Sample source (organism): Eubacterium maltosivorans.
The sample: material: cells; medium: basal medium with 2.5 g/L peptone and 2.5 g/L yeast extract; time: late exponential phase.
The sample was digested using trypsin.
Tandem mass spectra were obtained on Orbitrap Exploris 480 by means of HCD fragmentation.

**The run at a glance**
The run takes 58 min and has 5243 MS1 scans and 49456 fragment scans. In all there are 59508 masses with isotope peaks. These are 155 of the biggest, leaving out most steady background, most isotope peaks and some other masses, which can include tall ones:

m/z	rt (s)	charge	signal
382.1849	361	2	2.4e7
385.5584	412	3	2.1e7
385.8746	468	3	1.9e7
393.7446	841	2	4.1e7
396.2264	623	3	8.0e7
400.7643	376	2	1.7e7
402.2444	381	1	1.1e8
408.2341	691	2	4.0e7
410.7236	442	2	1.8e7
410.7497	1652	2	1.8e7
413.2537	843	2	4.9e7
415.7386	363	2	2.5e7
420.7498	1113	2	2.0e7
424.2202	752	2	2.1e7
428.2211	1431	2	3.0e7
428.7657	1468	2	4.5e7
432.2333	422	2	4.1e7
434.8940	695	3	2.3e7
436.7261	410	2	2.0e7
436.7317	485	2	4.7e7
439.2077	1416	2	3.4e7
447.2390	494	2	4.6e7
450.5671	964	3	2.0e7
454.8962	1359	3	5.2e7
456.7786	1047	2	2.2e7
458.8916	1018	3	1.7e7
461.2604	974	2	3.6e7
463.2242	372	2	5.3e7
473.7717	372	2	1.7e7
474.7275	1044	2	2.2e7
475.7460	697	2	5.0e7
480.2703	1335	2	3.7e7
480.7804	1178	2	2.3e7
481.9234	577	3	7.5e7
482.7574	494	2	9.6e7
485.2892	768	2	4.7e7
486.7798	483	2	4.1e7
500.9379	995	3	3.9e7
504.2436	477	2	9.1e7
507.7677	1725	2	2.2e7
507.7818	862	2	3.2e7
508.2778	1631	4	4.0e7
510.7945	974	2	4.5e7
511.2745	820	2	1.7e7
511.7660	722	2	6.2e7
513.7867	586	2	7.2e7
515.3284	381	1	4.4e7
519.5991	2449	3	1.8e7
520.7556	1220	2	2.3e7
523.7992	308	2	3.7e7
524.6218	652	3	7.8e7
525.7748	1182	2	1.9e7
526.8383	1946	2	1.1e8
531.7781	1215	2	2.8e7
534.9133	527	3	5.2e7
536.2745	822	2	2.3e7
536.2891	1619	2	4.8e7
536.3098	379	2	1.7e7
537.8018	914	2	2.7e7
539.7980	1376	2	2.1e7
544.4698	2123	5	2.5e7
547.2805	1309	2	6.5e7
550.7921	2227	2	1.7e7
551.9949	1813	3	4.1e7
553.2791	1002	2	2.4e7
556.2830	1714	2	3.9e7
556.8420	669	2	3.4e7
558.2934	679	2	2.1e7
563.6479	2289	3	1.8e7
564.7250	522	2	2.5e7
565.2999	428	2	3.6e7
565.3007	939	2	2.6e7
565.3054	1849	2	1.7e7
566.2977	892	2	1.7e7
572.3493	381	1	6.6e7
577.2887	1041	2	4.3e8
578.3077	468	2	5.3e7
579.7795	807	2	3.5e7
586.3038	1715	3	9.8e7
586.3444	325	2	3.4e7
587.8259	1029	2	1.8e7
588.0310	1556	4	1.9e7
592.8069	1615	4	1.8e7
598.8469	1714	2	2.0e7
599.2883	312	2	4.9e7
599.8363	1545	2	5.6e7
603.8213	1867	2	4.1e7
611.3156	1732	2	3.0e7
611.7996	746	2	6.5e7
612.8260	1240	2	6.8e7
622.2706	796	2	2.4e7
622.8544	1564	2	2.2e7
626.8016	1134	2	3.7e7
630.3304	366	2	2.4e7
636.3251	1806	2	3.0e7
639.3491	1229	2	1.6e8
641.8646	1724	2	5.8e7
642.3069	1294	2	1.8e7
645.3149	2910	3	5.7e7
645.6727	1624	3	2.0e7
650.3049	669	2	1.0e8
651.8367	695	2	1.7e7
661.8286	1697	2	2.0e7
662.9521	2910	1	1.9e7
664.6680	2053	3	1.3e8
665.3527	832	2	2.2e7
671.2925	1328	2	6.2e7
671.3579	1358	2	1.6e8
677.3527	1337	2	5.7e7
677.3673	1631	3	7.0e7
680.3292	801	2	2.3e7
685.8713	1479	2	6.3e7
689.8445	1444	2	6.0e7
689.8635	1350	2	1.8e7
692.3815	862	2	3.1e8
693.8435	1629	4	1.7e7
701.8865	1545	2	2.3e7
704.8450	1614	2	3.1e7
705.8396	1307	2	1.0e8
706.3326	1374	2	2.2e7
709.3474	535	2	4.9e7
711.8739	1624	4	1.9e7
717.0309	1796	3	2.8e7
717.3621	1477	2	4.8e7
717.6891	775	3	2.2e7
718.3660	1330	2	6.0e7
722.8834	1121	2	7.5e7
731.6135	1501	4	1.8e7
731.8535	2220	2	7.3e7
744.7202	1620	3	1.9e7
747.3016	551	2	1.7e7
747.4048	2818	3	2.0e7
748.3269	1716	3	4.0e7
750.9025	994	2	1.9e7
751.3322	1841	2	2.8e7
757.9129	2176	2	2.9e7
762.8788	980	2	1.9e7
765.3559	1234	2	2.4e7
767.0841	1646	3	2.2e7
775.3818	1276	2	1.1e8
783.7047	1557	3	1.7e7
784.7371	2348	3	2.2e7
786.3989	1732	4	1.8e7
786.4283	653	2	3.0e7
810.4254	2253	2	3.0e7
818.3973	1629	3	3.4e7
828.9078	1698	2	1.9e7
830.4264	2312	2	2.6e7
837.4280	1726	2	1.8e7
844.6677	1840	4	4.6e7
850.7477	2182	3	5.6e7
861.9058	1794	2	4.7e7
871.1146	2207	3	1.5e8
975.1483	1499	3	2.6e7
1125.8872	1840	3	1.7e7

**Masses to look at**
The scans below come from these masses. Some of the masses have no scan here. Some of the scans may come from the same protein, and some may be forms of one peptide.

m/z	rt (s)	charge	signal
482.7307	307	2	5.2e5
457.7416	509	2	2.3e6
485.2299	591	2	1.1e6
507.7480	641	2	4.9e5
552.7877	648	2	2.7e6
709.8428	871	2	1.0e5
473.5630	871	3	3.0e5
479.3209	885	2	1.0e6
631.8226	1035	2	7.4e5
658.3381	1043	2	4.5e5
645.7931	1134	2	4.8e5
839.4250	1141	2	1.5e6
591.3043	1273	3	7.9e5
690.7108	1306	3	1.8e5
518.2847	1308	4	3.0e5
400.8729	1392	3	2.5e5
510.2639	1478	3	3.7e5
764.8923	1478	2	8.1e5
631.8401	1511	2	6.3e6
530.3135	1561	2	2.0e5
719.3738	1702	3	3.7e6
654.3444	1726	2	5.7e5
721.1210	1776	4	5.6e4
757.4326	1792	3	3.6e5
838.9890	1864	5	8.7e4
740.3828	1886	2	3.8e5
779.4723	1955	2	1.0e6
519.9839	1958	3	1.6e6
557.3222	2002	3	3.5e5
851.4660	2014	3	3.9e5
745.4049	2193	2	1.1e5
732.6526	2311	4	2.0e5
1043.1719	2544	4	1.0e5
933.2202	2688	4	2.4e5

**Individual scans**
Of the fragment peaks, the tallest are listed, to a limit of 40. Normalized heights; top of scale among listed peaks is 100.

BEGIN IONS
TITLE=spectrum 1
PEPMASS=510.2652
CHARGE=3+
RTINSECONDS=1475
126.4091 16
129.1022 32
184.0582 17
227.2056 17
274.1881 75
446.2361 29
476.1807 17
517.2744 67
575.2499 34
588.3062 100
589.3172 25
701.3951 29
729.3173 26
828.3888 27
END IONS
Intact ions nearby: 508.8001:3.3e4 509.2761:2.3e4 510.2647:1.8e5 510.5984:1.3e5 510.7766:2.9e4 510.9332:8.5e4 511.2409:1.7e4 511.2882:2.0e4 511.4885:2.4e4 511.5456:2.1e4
Top candidate: METNVPGVLAAGDVR
Assignment confidence: very high
Fragment matches: 274.1881 = y2+, 446.2361 = y4+, 476.1807 = b4+, 517.2744 = y5+, 575.2499 = b5+, 588.3062 = y6+, 701.3951 = y7+, 729.3173 = b7+, 828.3888 = b8+

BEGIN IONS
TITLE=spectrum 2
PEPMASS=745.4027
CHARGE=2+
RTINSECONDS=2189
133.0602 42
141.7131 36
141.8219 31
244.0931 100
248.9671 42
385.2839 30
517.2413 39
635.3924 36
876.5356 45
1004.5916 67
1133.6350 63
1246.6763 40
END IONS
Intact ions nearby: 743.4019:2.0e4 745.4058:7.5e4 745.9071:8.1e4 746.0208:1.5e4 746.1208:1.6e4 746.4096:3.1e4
Top candidate: DQLEQQILAIYR
Assignment confidence: high
Fragment matches: 244.0931 = b2+, 635.3924 = y5+, 876.5356 = y7+, 1004.5916 = y8+, 1133.6350 = y9+

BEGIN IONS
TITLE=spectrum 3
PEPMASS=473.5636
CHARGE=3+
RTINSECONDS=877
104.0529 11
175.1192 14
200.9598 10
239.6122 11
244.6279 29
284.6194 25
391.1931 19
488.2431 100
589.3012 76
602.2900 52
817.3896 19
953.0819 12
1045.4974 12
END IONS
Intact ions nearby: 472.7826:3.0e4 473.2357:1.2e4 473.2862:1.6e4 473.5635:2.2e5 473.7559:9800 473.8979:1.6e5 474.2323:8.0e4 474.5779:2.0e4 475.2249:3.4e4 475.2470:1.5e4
Top candidate: KMSLEPMNPSER
Assignment confidence: high
Fragment matches: 104.0529 = immonium M, 175.1192 = y1+, 244.6279 = y4++, 391.1931 = y3+, 488.2431 = y4+, 589.3012 = b5+, 602.2900 = y5+, 817.3896 = b7+

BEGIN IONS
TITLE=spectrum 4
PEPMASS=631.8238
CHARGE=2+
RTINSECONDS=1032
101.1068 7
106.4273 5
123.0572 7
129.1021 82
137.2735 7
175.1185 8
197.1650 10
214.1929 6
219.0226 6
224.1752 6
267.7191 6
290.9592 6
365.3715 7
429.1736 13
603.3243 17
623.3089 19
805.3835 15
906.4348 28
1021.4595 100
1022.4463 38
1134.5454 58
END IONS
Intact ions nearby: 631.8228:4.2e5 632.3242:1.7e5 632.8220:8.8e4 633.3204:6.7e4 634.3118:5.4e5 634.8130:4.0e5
Top candidate: KIDTSDEWIR
Assignment confidence: very high
Fragment matches: 101.1068 = a1+, 175.1185 = y1+, 214.1929 = a2+, 224.1752 = b2-H2O+, 603.3243 = y4+, 623.3089 = precursor-NH3++, 805.3835 = y6+, 906.4348 = y7+, 1021.4595 = y8+, 1134.5454 = y9+

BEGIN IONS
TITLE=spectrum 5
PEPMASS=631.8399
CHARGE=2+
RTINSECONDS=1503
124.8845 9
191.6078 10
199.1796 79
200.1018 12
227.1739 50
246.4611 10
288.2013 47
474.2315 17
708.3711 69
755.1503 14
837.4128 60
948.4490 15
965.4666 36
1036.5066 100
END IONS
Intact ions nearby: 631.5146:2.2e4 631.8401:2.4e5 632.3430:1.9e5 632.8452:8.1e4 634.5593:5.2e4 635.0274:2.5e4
Top candidate: LLAQEGFTDLR
Assignment confidence: very high
Fragment matches: 199.1796 = a2+, 200.1018 = internal-AQ, 227.1739 = b2+, 288.2013 = y2+, 474.2315 = y8-H2O++, 708.3711 = y6+, 837.4128 = y7+, 948.4490 = y8-NH3+, 965.4666 = y8+, 1036.5066 = y9+

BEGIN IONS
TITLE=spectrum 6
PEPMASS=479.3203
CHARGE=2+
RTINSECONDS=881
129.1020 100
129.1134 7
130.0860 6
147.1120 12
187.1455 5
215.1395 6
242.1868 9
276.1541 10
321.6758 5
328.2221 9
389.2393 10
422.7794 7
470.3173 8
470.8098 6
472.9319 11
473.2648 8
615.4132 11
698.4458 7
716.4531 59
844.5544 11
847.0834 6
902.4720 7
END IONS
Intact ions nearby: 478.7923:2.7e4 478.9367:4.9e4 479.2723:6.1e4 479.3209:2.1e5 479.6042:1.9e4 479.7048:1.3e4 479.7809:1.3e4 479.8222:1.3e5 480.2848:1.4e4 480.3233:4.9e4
Top candidate: LKTLLIEK
Assignment confidence: high
Fragment matches: 129.1020 = y1-H2O+, 130.0860 = y1-NH3+, 147.1120 = y1+, 187.1455 = internal-TL-CO, 215.1395 = internal-TL, 242.1868 = b2+, 276.1541 = y2+, 328.2221 = internal-TLL, 389.2393 = y3+, 422.7794 = y7++, 470.3173 = precursor-H2O++, 470.8098 = precursor-NH3++, 615.4132 = y5+, 698.4458 = y6-H2O+, 716.4531 = y6+, 844.5544 = y7+

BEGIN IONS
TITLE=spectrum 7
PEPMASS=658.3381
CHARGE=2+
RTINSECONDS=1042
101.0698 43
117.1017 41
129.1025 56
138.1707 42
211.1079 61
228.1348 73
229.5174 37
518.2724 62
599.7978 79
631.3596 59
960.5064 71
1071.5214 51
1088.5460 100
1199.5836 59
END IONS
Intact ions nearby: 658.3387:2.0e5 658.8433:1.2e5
Top candidate: VQQDDVIEIEK
Assignment confidence: high
Fragment matches: 101.0698 = immonium Q, 129.1025 = y1-H2O+, 211.1079 = b2-NH3+, 228.1348 = b2+, 518.2724 = y4+, 599.7978 = y10-H2O++, 631.3596 = y5+, 960.5064 = y8+, 1071.5214 = y9-NH3+, 1088.5460 = y9+, 1199.5836 = y10-NH3+

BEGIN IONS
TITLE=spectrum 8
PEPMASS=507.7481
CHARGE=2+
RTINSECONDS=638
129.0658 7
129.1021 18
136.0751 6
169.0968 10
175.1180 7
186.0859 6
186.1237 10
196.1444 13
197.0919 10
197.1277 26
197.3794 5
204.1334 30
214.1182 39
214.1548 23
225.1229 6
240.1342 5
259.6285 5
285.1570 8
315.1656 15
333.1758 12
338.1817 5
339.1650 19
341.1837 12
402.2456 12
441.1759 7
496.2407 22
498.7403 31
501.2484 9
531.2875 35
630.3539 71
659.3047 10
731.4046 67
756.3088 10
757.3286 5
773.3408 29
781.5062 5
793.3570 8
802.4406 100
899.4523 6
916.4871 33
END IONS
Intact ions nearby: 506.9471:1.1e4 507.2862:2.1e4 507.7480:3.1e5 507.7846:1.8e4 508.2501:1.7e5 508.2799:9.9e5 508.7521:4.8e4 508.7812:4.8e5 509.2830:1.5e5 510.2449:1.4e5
Top candidate: QINYYEGK
Assignment confidence: very high
Fragment matches: 129.1021 = y1-H2O+, 136.0751 = immonium Y, 186.1237 = y2-H2O+, 204.1334 = y2+, 214.1548 = a2+, 225.1229 = b2-NH3+, 315.1656 = y3-H2O+, 333.1758 = y3+, 338.1817 = b3-H2O+, 339.1650 = b3-NH3+, 441.1759 = internal-NYY, 496.2407 = y4+, 498.7403 = precursor-H2O++, 501.2484 = b4-H2O+, 659.3047 = y5+, 756.3088 = y6-NH3+, 773.3408 = y6+, 793.3570 = b6-H2O+
Probably mixed in: VNATVENIR, 2+, precursor 508.28. Ions: 175.1180 = y1+, 214.1182 = b2+, 285.1570 = b3+, 402.2456 = y3+, 531.2875 = y4+, 630.3539 = y5+, 731.4046 = y6+, 802.4406 = y7+, 916.4871 = y8+

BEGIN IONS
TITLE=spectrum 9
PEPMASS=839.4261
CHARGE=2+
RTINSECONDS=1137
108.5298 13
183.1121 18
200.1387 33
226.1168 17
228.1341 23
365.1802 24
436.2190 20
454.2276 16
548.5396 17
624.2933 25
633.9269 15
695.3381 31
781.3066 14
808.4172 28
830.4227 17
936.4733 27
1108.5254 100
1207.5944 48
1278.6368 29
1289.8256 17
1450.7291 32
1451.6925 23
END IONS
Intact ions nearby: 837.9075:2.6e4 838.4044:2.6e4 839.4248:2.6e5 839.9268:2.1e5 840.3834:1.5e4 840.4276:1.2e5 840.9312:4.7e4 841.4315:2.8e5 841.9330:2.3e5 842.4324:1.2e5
Top candidate: QVATAVGDGAIAGYGAEK
Assignment confidence: high
Fragment matches: 200.1387 = a2+, 228.1341 = b2+, 454.2276 = b5-NH3+, 624.2933 = y6+, 695.3381 = y7+, 808.4172 = y8+, 830.4227 = precursor-H2O++, 936.4733 = y10+, 1108.5254 = y12+, 1207.5944 = y13+, 1278.6368 = y14+, 1450.7291 = y16+

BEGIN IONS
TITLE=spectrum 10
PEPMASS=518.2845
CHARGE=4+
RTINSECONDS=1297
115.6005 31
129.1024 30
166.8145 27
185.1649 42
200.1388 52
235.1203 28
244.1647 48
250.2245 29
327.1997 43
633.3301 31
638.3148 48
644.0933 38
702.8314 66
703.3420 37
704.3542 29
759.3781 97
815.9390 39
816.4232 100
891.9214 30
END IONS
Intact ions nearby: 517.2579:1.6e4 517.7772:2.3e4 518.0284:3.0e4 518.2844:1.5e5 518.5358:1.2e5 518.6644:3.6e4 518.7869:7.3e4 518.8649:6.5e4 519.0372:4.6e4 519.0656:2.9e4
Top candidate: IVNILLEEQADKASENKR
Assignment confidence: high
Fragment matches: 185.1649 = a2+, 200.1388 = internal-KA, 327.1997 = b3+, 633.3301 = y5+, 638.3148 = y11++, 702.8314 = y12++, 759.3781 = y13++

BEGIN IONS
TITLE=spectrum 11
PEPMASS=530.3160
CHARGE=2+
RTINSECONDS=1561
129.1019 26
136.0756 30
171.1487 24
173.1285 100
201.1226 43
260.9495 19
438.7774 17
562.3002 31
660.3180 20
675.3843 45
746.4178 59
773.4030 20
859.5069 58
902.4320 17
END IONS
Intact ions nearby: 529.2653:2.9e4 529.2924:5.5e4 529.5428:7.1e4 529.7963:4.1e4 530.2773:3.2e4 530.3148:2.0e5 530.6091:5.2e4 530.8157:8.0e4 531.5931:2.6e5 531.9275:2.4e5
Top candidate: SIIALC[Propionamide]QLK
Assignment confidence: moderate
Fragment matches: 129.1019 = y1-H2O+, 173.1285 = a2+, 201.1226 = b2+, 562.3002 = y4+, 675.3843 = y5+, 746.4178 = y6+, 859.5069 = y7+

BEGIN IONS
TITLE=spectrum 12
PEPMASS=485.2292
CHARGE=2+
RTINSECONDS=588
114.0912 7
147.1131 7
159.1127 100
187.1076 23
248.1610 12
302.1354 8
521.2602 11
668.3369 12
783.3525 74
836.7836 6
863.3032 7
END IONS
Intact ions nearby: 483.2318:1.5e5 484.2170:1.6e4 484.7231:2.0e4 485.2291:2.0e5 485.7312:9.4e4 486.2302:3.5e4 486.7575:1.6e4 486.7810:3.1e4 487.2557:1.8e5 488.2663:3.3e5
Top candidate: SVDFSGETK
Assignment confidence: very high
Fragment matches: 147.1131 = y1+, 159.1127 = a2+, 187.1076 = b2+, 248.1610 = y2+, 302.1354 = b3+, 521.2602 = y5+, 783.3525 = y7+

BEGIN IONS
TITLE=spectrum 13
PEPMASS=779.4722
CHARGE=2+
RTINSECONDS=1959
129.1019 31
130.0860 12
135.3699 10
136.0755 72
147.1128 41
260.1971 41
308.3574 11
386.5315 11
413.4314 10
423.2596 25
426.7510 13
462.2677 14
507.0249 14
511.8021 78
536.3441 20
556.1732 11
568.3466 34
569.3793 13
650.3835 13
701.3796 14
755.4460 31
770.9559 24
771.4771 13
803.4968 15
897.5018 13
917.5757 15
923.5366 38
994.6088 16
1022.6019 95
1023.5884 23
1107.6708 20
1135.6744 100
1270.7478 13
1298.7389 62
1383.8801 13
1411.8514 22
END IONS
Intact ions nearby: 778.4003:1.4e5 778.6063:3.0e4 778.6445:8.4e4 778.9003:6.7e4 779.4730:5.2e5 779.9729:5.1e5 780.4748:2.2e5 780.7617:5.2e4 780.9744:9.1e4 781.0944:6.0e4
Top candidate: RLGISEVPAVLYIK
Assignment confidence: very high
Fragment matches: 129.1019 = y1-H2O+, 130.0860 = y1-NH3+, 136.0755 = immonium Y, 147.1128 = y1+, 260.1971 = y2+, 423.2596 = y3+, 426.7510 = b8++, 462.2677 = b9++, 511.8021 = b10++, 536.3441 = y4+, 568.3466 = b11++, 755.4460 = b7+, 770.9559 = precursor-NH3++, 803.4968 = y7+, 923.5366 = b9+, 994.6088 = a10+, 1022.6019 = b10+, 1135.6744 = b11+, 1270.7478 = y12-H2O+, 1298.7389 = b12+, 1411.8514 = b13+

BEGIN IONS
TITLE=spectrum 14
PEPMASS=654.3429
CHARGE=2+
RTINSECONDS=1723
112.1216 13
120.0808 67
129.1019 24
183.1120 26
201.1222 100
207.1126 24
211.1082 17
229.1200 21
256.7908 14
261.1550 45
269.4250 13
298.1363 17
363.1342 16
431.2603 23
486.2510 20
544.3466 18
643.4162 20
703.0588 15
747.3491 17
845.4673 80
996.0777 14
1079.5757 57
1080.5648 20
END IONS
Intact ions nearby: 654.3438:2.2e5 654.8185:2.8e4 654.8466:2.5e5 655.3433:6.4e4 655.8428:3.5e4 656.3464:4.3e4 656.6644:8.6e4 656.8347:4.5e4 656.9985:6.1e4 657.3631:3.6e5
Top candidate: EVSFSDVLAVNK
Assignment confidence: very high
Fragment matches: 120.0808 = immonium F, 129.1019 = y1-H2O+, 201.1222 = a2+, 211.1082 = b2-H2O+, 229.1200 = b2+, 261.1550 = y2+, 298.1363 = b3-H2O+, 431.2603 = y4+, 544.3466 = y5+, 643.4162 = y6+, 845.4673 = y8+, 1079.5757 = y10+

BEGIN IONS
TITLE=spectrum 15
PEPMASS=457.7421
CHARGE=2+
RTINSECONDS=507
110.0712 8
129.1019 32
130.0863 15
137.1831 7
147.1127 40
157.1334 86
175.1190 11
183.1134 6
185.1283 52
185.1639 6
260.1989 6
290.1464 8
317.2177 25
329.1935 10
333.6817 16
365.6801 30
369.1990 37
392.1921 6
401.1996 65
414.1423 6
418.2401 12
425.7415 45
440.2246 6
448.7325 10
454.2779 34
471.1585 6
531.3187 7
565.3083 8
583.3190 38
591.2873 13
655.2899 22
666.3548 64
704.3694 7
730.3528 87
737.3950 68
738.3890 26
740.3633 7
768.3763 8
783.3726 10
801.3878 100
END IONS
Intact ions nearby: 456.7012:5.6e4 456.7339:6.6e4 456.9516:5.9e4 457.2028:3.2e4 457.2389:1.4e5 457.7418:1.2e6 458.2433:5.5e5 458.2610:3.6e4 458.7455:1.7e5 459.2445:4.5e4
Top candidate: LAM[Oxidation]EHGLK
Assignment confidence: very high
Fragment matches: 110.0712 = immonium H, 129.1019 = y1-H2O+, 130.0863 = y1-NH3+, 147.1127 = y1+, 157.1334 = a2+, 185.1283 = b2+, 260.1989 = y2+, 317.2177 = y3+, 333.6817 = y6-CH4SO++, 365.6801 = y6++, 369.1990 = y7-CH4SO++, 392.1921 = y7-H2O++, 401.1996 = y7++, 414.1423 = internal-M[Oxidation]EH, 425.7415 = precursor-CH4SO++, 448.7325 = precursor-H2O++, 454.2779 = y4+, 565.3083 = y5-H2O+, 583.3190 = y5+, 591.2873 = b6-CH4SO+, 655.2899 = b6+, 666.3548 = y6-CH4SO+, 704.3694 = b7-CH4SO+, 730.3528 = y6+, 737.3950 = y7-CH4SO+, 768.3763 = b7+, 783.3726 = y7-H2O+, 801.3878 = y7+

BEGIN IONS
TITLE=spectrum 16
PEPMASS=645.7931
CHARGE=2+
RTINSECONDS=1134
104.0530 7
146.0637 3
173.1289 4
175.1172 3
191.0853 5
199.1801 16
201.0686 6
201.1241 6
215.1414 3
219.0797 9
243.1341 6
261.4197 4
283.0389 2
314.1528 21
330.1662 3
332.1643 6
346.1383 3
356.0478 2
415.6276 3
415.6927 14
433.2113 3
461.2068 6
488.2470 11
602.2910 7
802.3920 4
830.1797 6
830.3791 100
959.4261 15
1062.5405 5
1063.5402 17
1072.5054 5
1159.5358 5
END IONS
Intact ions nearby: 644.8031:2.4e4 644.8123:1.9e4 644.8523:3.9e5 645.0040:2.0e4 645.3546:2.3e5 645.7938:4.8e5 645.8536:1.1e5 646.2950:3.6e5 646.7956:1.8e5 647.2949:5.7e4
Relative to scan 3, the neutral mass is about 128.10 Da lighter. Shared peaks include scan 3's y1+, y4+ and y5+. Moved by the same mass: that scan's b5+ to 461.2068 (b4+ here).
Top candidate: MSLEPMNPSER
Assignment confidence: very high
Fragment matches: 104.0530 = immonium M, 173.1289 = internal-SL-CO, 175.1172 = y1+, 191.0853 = a2+, 201.0686 = b2-H2O+, 201.1241 = internal-SL, 219.0797 = b2+, 243.1341 = internal-LE, 314.1528 = b3-H2O+, 330.1662 = internal-SLE, 332.1643 = b3+, 415.6927 = y7++, 433.2113 = a4+, 461.2068 = b4+, 488.2470 = y4+, 602.2910 = y5+, 830.3791 = y7+, 959.4261 = y8+, 1072.5054 = y9+, 1159.5358 = y10+

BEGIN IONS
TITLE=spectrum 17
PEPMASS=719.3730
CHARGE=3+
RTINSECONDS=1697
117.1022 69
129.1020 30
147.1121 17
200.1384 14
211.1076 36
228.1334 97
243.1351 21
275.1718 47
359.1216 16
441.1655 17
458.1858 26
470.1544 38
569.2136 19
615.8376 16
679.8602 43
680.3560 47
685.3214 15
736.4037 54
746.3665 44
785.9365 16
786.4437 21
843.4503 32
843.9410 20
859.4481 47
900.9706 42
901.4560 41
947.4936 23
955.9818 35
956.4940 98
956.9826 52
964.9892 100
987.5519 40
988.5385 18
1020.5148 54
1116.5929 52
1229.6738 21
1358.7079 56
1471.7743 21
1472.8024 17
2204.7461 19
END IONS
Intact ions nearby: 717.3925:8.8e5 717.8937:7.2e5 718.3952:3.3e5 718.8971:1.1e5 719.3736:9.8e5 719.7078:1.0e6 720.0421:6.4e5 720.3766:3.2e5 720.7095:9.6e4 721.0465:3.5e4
Relative to scan 7, this peptide measures about 840.44 Da heavier. Recurring here: that scan's b2+. Moved by the same mass: scan 7's y4+ to 1358.7079 (y12+ here), y5+ to 1471.7743 (y13+ here).
Top candidate: VQQDDVIEIEKLNLEDGAK
Assignment confidence: very high
Fragment matches: 129.1020 = y1-H2O+, 147.1121 = y1+, 200.1384 = a2+, 211.1076 = b2-NH3+, 228.1334 = b2+, 243.1351 = internal-IE, 275.1718 = y3+, 359.1216 = internal-QDD, 458.1858 = internal-QDDV, 569.2136 = b5-NH3+, 679.8602 = y12++, 680.3560 = y12++ 13C, 685.3214 = b6+, 736.4037 = y13++, 746.3665 = y7+, 785.9365 = y14++, 786.4437 = y14++ 13C, 843.4503 = y15++, 859.4481 = y8+, 900.9706 = y16++, 955.9818 = y17-H2O++, 956.4940 = y17-NH3++, 964.9892 = y17++, 987.5519 = y9+, 1020.5148 = y18-NH3++, 1116.5929 = y10+, 1229.6738 = y11+, 1358.7079 = y12+, 1471.7743 = y13+

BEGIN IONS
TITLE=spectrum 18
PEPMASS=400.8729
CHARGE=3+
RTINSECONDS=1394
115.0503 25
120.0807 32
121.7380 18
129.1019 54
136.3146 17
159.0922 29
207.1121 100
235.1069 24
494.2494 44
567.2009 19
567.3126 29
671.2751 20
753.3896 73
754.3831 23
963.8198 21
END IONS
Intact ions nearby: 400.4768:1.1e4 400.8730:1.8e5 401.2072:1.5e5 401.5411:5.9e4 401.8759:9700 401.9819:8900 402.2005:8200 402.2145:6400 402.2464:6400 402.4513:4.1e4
Top candidate: GGVSFWEKYK
Assignment confidence: high
Fragment matches: 115.0503 = b2+, 120.0807 = immonium F, 129.1019 = y1-H2O+, 159.0922 = immonium W, 207.1121 = internal-SF-CO, 235.1069 = internal-SF, 494.2494 = y7++, 567.3126 = y4+, 753.3896 = y5+

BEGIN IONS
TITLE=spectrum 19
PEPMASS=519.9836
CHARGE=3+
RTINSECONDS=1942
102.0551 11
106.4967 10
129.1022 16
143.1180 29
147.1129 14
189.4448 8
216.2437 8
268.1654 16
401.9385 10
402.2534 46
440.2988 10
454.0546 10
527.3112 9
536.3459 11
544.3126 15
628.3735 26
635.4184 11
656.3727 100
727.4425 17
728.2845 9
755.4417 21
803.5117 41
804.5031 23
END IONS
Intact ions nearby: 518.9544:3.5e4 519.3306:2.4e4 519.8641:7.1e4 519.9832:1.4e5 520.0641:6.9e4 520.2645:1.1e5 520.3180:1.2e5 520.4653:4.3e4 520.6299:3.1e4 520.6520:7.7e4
The same neutral mass as scan 13, in a different charge state and at about the same time. Recurring here: scan 13's b7+, y1+, y4+ and y7+.
Top candidate: RLGISEVPAVLYIK
Assignment confidence: high
Fragment matches: 102.0551 = immonium E, 129.1022 = y1-H2O+, 147.1129 = y1+, 268.1654 = internal-VPA, 402.2534 = y7++, 440.2988 = b4+, 536.3459 = y4+, 544.3126 = internal-PAVLY, 635.4184 = y5+, 656.3727 = b6+, 727.4425 = a7+, 755.4417 = b7+, 803.5117 = y7+

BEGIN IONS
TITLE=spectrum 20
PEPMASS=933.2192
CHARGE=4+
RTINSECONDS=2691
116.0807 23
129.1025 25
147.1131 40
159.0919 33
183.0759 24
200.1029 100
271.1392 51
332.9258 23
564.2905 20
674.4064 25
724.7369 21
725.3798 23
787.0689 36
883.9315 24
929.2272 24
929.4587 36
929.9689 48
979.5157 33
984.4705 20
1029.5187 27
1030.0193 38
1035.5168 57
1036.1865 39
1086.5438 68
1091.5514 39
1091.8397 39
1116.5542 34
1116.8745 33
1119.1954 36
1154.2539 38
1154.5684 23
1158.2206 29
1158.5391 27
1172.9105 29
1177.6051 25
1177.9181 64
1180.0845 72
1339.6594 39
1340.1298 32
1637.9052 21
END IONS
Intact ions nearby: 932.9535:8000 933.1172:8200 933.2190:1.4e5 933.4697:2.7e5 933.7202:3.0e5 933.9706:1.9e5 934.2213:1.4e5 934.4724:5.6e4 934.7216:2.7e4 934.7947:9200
Top candidate: AQALENPKMEFIWNTVAERFEGDEHLDTVVLK
Assignment confidence: low
Fragment matches: 129.1025 = y1-H2O+, 147.1131 = y1+, 159.0919 = immonium W, 183.0759 = b2-NH3+, 200.1029 = b2+, 271.1392 = b3+, 674.4064 = y6+, 929.4587 = y16++, 1029.5187 = y18++, 1030.0193 = y18++ 13C, 1086.5438 = y19++, 1177.6051 = y30+++, 1180.0845 = b20-NH3++

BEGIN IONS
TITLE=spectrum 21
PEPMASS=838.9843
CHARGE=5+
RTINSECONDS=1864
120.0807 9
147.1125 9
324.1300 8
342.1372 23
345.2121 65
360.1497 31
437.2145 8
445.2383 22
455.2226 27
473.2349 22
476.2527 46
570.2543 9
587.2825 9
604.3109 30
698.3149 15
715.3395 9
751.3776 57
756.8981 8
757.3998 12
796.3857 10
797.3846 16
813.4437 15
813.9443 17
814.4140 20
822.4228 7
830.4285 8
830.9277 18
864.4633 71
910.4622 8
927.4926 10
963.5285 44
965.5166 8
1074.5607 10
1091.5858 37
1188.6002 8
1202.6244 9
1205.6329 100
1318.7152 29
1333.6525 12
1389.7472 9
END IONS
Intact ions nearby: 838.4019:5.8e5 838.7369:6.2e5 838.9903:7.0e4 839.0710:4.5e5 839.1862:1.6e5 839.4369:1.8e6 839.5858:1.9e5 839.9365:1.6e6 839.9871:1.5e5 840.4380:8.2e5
Top candidate: no reliable match
Seems to contain ions of: GSGSAINQVLFQMPTK, 2+, precursor 839.44. Ions: 147.1125 = y1+, 345.2121 = y3+, 360.1497 = b5+, 473.2349 = b6+, 476.2527 = y4+, 587.2825 = b7+, 604.3109 = y5+, 715.3395 = b8+, 751.3776 = y6+, 864.4633 = y7+, 927.4926 = b10+, 963.5285 = y8+, 1074.5607 = b11+, 1091.5858 = y9+, 1202.6244 = b12+, 1205.6329 = y10+, 1318.7152 = y11+, 1333.6525 = b13+, 1389.7472 = y12+

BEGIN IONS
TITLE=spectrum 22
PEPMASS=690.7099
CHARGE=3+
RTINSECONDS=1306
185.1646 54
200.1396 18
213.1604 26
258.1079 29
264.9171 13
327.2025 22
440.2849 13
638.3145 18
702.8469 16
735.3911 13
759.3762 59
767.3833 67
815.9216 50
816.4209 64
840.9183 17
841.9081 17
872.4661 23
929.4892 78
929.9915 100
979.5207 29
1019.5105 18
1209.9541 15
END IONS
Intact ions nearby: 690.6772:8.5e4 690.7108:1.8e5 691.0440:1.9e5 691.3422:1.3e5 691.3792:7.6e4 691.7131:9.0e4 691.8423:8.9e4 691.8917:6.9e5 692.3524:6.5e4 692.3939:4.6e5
Same neutral mass as scan 10, in a different charge state and at about the same time. Recurring here: that scan's b3+, y11++, y12++ and y13++.
Top candidate: IVNILLEEQADKASENKR
Assignment confidence: high
Fragment matches: 185.1646 = a2+, 200.1396 = internal-KA, 213.1604 = b2+, 258.1079 = internal-EQ, 327.2025 = b3+, 440.2849 = b4+, 638.3145 = y11++, 702.8469 = y12++, 759.3762 = y13++, 815.9216 = y14++, 816.4209 = y14++ 13C, 872.4661 = y15++, 929.4892 = y16++, 929.9915 = y16++ 13C

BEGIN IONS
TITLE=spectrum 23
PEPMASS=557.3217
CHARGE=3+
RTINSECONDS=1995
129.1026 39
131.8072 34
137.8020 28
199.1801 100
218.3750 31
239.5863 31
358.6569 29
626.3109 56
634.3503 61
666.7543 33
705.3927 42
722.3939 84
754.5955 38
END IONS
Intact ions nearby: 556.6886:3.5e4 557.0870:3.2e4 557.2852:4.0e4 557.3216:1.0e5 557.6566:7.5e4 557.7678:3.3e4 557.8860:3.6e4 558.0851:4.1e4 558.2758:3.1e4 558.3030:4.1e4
Top candidate: LLPSQLEALAPFKDK
Assignment confidence: low
Fragment matches: 129.1026 = y1-H2O+, 199.1801 = a2+, 626.3109 = internal-PSQLEA, 634.3503 = y5+, 705.3927 = y6+, 722.3939 = y13++

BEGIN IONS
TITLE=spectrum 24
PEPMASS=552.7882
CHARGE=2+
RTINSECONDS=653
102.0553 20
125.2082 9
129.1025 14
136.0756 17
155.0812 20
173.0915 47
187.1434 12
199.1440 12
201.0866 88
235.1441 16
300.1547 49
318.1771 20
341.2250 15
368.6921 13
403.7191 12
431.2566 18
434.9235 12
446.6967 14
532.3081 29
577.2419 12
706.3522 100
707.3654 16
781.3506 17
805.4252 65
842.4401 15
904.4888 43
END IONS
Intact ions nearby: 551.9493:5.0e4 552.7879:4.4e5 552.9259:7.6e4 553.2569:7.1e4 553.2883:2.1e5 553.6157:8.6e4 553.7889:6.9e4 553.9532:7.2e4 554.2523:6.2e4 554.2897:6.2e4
Top candidate: AEVVC[Propionamide]TIGNK
Assignment confidence: high
Fragment matches: 102.0553 = immonium E, 129.1025 = y1-H2O+, 173.0915 = a2+, 199.1440 = internal-VV, 201.0866 = b2+, 300.1547 = b3+, 318.1771 = y3+, 431.2566 = y4+, 532.3081 = y5+, 706.3522 = y6+, 805.4252 = y7+, 904.4888 = y8+

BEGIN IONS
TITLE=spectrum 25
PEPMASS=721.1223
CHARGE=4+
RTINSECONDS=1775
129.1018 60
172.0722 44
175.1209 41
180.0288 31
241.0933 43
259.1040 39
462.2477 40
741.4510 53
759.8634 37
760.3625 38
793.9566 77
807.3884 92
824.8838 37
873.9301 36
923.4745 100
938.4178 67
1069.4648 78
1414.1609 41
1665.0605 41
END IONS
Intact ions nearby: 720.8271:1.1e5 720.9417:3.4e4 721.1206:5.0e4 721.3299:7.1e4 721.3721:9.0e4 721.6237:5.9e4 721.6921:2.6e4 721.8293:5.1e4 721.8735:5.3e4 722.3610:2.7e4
Top candidate: ARPWQINGIVVETDDCTNQPVKIER
Assignment confidence: low
Fragment matches: 175.1209 = y1+, 462.2477 = b8++, 741.4510 = y6+, 759.8634 = y13++, 760.3625 = y13++ 13C, 873.9301 = y15++, 923.4745 = b8+

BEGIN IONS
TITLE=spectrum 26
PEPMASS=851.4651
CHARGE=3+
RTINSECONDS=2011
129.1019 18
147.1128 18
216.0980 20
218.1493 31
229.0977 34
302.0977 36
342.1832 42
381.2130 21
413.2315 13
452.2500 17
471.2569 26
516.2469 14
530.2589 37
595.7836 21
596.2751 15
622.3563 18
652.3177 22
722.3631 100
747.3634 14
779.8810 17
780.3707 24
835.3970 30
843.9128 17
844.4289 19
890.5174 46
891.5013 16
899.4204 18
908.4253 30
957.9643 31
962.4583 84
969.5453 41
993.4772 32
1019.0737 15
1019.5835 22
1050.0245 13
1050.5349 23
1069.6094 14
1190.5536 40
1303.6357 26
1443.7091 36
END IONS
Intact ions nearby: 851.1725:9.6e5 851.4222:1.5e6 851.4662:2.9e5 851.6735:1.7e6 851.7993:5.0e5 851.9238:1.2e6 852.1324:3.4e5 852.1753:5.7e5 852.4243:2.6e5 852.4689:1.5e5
Top candidate: DGELTVGTPVVENAVVKGEVLEVAK
Assignment confidence: high
Fragment matches: 129.1019 = y1-H2O+, 147.1128 = y1+, 218.1493 = y2+, 302.0977 = b3+, 890.5174 = y17++, 969.5453 = y19++, 1019.0737 = y20++, 1019.5835 = y20++ 13C, 1050.5349 = b11-H2O+, 1069.6094 = y21++
Probably mixed in: SQFEKGEGVPMLIAVEQDPSGNTHDIGLAYAK, 4+, precursor 851.17. Ions: 216.0980 = b2+, 381.2130 = y3+, 452.2500 = y4+, 622.3563 = y6+, 962.4583 = b9+, 1190.5536 = b11+, 1303.6357 = b12+

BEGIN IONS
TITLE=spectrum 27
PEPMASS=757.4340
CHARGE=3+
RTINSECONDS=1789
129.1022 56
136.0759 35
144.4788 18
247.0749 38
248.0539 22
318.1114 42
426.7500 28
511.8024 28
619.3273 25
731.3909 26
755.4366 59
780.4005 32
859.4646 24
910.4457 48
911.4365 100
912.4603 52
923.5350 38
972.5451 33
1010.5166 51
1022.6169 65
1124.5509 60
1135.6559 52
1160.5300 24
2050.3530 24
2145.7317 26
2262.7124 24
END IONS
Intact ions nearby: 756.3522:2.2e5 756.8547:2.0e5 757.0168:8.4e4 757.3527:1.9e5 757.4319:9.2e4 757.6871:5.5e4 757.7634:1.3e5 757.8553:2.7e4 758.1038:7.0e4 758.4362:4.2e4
Against scan 13, the neutral mass is about 712.35 Da heavier. Recurring here: scan 13's b7+, b8++, b9+ and b10++. Shifted by that mass: that scan's y1+ to 859.4646 (y7+ here), y2+ to 972.5451 (y8+ here).
Top candidate: RLGISEVPAVLYIKNNEVQK
Assignment confidence: high
Fragment matches: 129.1022 = y1-H2O+, 136.0759 = immonium Y, 426.7500 = b8++, 511.8024 = b10++, 755.4366 = b7+, 859.4646 = y7+, 923.5350 = b9+, 972.5451 = y8+

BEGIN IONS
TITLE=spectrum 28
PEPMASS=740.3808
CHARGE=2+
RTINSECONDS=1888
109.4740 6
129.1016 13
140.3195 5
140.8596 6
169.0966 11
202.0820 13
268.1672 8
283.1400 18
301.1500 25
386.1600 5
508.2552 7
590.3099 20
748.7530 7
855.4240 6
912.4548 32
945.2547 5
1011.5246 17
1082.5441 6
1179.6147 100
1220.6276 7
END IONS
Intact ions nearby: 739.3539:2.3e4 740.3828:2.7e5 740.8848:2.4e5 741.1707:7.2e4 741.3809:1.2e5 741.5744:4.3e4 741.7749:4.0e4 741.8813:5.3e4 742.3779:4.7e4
Top candidate: NSVPAVGFSIGFER
Assignment confidence: very high
Fragment matches: 169.0966 = internal-PA, 202.0820 = b2+, 268.1672 = internal-VPA, 283.1400 = b3-H2O+, 301.1500 = b3+, 508.2552 = y4+, 590.3099 = y11++, 912.4548 = y8+, 1011.5246 = y9+, 1179.6147 = y11+

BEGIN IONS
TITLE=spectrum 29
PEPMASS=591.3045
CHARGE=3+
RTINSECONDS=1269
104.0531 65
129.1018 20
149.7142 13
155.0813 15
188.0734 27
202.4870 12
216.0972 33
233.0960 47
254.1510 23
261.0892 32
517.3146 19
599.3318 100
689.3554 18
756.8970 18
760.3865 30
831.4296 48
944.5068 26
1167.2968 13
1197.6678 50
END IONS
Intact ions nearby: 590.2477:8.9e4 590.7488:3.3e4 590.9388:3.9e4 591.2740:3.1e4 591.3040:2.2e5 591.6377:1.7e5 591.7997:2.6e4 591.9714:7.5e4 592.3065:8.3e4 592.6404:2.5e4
Against scan 1, the neutral mass is about 243.12 Da heavier. Shifted by that mass: scan 1's y2+ to 517.3146 (y4+ here), y4+ to 689.3554 (y6+ here), y5+ to 760.3865 (y7+ here), y6+ to 831.4296 (y8+ here), y7+ to 944.5068 (y9+ here).
Top candidate: METNVPGVLAAGDVRDK
Assignment confidence: high
Fragment matches: 104.0531 = immonium M, 129.1018 = y1-H2O+, 155.0813 = internal-PG, 216.0972 = internal-TN, 233.0960 = a2+, 254.1510 = internal-VPG, 261.0892 = b2+, 517.3146 = y4+, 599.3318 = y12++, 689.3554 = y6+, 760.3865 = y7+, 831.4296 = y8+, 944.5068 = y9+, 1197.6678 = y12+

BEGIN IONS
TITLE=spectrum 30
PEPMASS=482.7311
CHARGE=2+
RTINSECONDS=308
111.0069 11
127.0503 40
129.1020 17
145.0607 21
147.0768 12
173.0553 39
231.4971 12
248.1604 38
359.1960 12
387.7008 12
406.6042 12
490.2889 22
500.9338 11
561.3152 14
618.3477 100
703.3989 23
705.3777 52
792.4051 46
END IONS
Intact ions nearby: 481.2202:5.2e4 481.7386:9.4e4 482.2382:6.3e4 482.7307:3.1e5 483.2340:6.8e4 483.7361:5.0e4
Top candidate: GDSSGALETK
Assignment confidence: very high
Fragment matches: 129.1020 = y1-H2O+, 145.0607 = a2+, 173.0553 = b2+, 248.1604 = y2+, 359.1960 = y3-H2O+, 387.7008 = y8-H2O++, 490.2889 = y4+, 561.3152 = y5+, 618.3477 = y6+, 705.3777 = y7+, 792.4051 = y8+

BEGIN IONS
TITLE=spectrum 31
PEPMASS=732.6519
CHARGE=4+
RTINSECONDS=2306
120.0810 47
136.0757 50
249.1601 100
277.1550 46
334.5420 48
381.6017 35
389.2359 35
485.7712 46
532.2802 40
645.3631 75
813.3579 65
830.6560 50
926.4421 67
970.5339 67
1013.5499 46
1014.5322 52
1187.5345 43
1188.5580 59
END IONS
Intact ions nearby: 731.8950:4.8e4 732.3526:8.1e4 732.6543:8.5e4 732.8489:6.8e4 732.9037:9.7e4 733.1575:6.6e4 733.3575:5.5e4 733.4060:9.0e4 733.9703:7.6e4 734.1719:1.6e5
Top candidate: KLAM[Oxidation]DIPDIIFIGKDGITPEVIQQTR
Assignment confidence: low
Fragment matches: 120.0810 = immonium F, 485.7712 = y8++, 532.2802 = y4+, 645.3631 = y5+, 970.5339 = y8+, 1013.5499 = b9+

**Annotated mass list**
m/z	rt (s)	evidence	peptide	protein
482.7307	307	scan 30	GDSSGALETK	fabH
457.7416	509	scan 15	LAM[Oxidation]EHGLK	rpsK
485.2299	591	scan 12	SVDFSGETK	FAD-binding protein (A0A4P9CC13)
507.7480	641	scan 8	QINYYEGK	hisS
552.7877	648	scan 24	AEVVC[Propionamide]TIGNK	RNA-binding protein (A0A4P9C657)
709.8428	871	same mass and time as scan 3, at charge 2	KMSLEPMNPSER	khpB
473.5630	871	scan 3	KMSLEPMNPSER	khpB
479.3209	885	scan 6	LKTLLIEK	FAD-binding protein (A0A4P9CC13)
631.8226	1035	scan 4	KIDTSDEWIR	fabH
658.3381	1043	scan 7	VQQDDVIEIEK	rplU
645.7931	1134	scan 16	MSLEPMNPSER	khpB
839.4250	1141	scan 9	QVATAVGDGAIAGYGAEK	FAD-binding protein (A0A4P9CC13)
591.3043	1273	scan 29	METNVPGVLAAGDVRDK	FAD-binding protein (A0A4P9CC13)
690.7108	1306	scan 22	IVNILLEEQADKASENKR	hisS
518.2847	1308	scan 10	IVNILLEEQADKASENKR	hisS
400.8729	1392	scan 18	GGVSFWEKYK	Rhodanese-like domain-containing protein (A0A4P9C851)
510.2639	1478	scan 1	METNVPGVLAAGDVR	FAD-binding protein (A0A4P9CC13)
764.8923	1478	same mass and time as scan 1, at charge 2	METNVPGVLAAGDVR	FAD-binding protein (A0A4P9CC13)
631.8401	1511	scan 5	LLAQEGFTDLR	Rhodanese-like domain-containing protein (A0A4P9C851)
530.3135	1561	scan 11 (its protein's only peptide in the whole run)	SIIALC[Propionamide]QLK (uncertain)	DNA-processing protein DprA (A0A4P9C4Y2), if the peptide is right (rests on one peptide)
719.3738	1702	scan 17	VQQDDVIEIEKLNLEDGAK	rplU
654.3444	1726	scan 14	EVSFSDVLAVNK	rplU
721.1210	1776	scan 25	ARPWQINGIVVETDDCTNQPVKIER (uncertain)	TIGR00282 family metallophosphoesterase (A0A4P9C9C5), if the peptide is right
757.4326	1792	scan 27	RLGISEVPAVLYIKNNEVQK	FAD-binding protein (A0A4P9CC13)
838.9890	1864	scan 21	not assigned	-
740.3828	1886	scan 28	NSVPAVGFSIGFER	hisS
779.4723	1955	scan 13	RLGISEVPAVLYIK	FAD-binding protein (A0A4P9CC13)
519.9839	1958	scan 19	RLGISEVPAVLYIK	FAD-binding protein (A0A4P9CC13)
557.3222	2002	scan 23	LLPSQLEALAPFKDK (uncertain)	Rhodanese-like domain-containing protein (A0A4P9C851), if the peptide is right
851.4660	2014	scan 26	DGELTVGTPVVENAVVKGEVLEVAK	rplU
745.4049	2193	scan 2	DQLEQQILAIYR	hisS
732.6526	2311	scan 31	KLAM[Oxidation]DIPDIIFIGKDGITPEVIQQTR (uncertain)	RNA-binding protein (A0A4P9C657), if the peptide is right
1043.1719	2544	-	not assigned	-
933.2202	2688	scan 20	AQALENPKMEFIWNTVAERFEGDEHLDTVVLK (uncertain)	FAD-binding protein (A0A4P9CC13), if the peptide is right

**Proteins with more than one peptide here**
- Scans 1, 6, 9, 12, 13, 19, 27 and 29: 7 peptides of FAD-binding protein (CPZ25_013410, A0A4P9CC13). These scans cover residues 31-38, 88-96, 270-286, 290-307 and 372-391 of its 407 residues. Scan 20 may belong here too.
- Scans 2, 8, 10, 22 and 28: 4 peptides of Histidine--tRNA ligase (hisS, A0A4P9C898). These scans cover residues 22-33, 315-346 and 387-394 of its 411 residues.
- Scans 3 and 16: 2 peptides of RNA-binding protein KhpB (khpB, A0A4P9C9I8). These scans cover residues 164-175 of its 208 residues.
- Scans 4 and 30: 2 peptides of Beta-ketoacyl-[acyl-carrier-protein] synthase III (fabH, A0A4P9C609). These scans cover residues 25-34 and 183-192 of its 312 residues.
- Scans 5 and 18: 2 peptides of Rhodanese-like domain-containing protein (CPZ25_010295, A0A4P9C851). These scans cover residues 84-94 and 98-107 of its 109 residues. Scan 23 may belong here too.
- Scans 7, 14, 17 and 26: 4 peptides of Large ribosomal subunit protein bL21 (rplU, A0A4P9C3V0). These scans cover residues 14-69 of its 104 residues.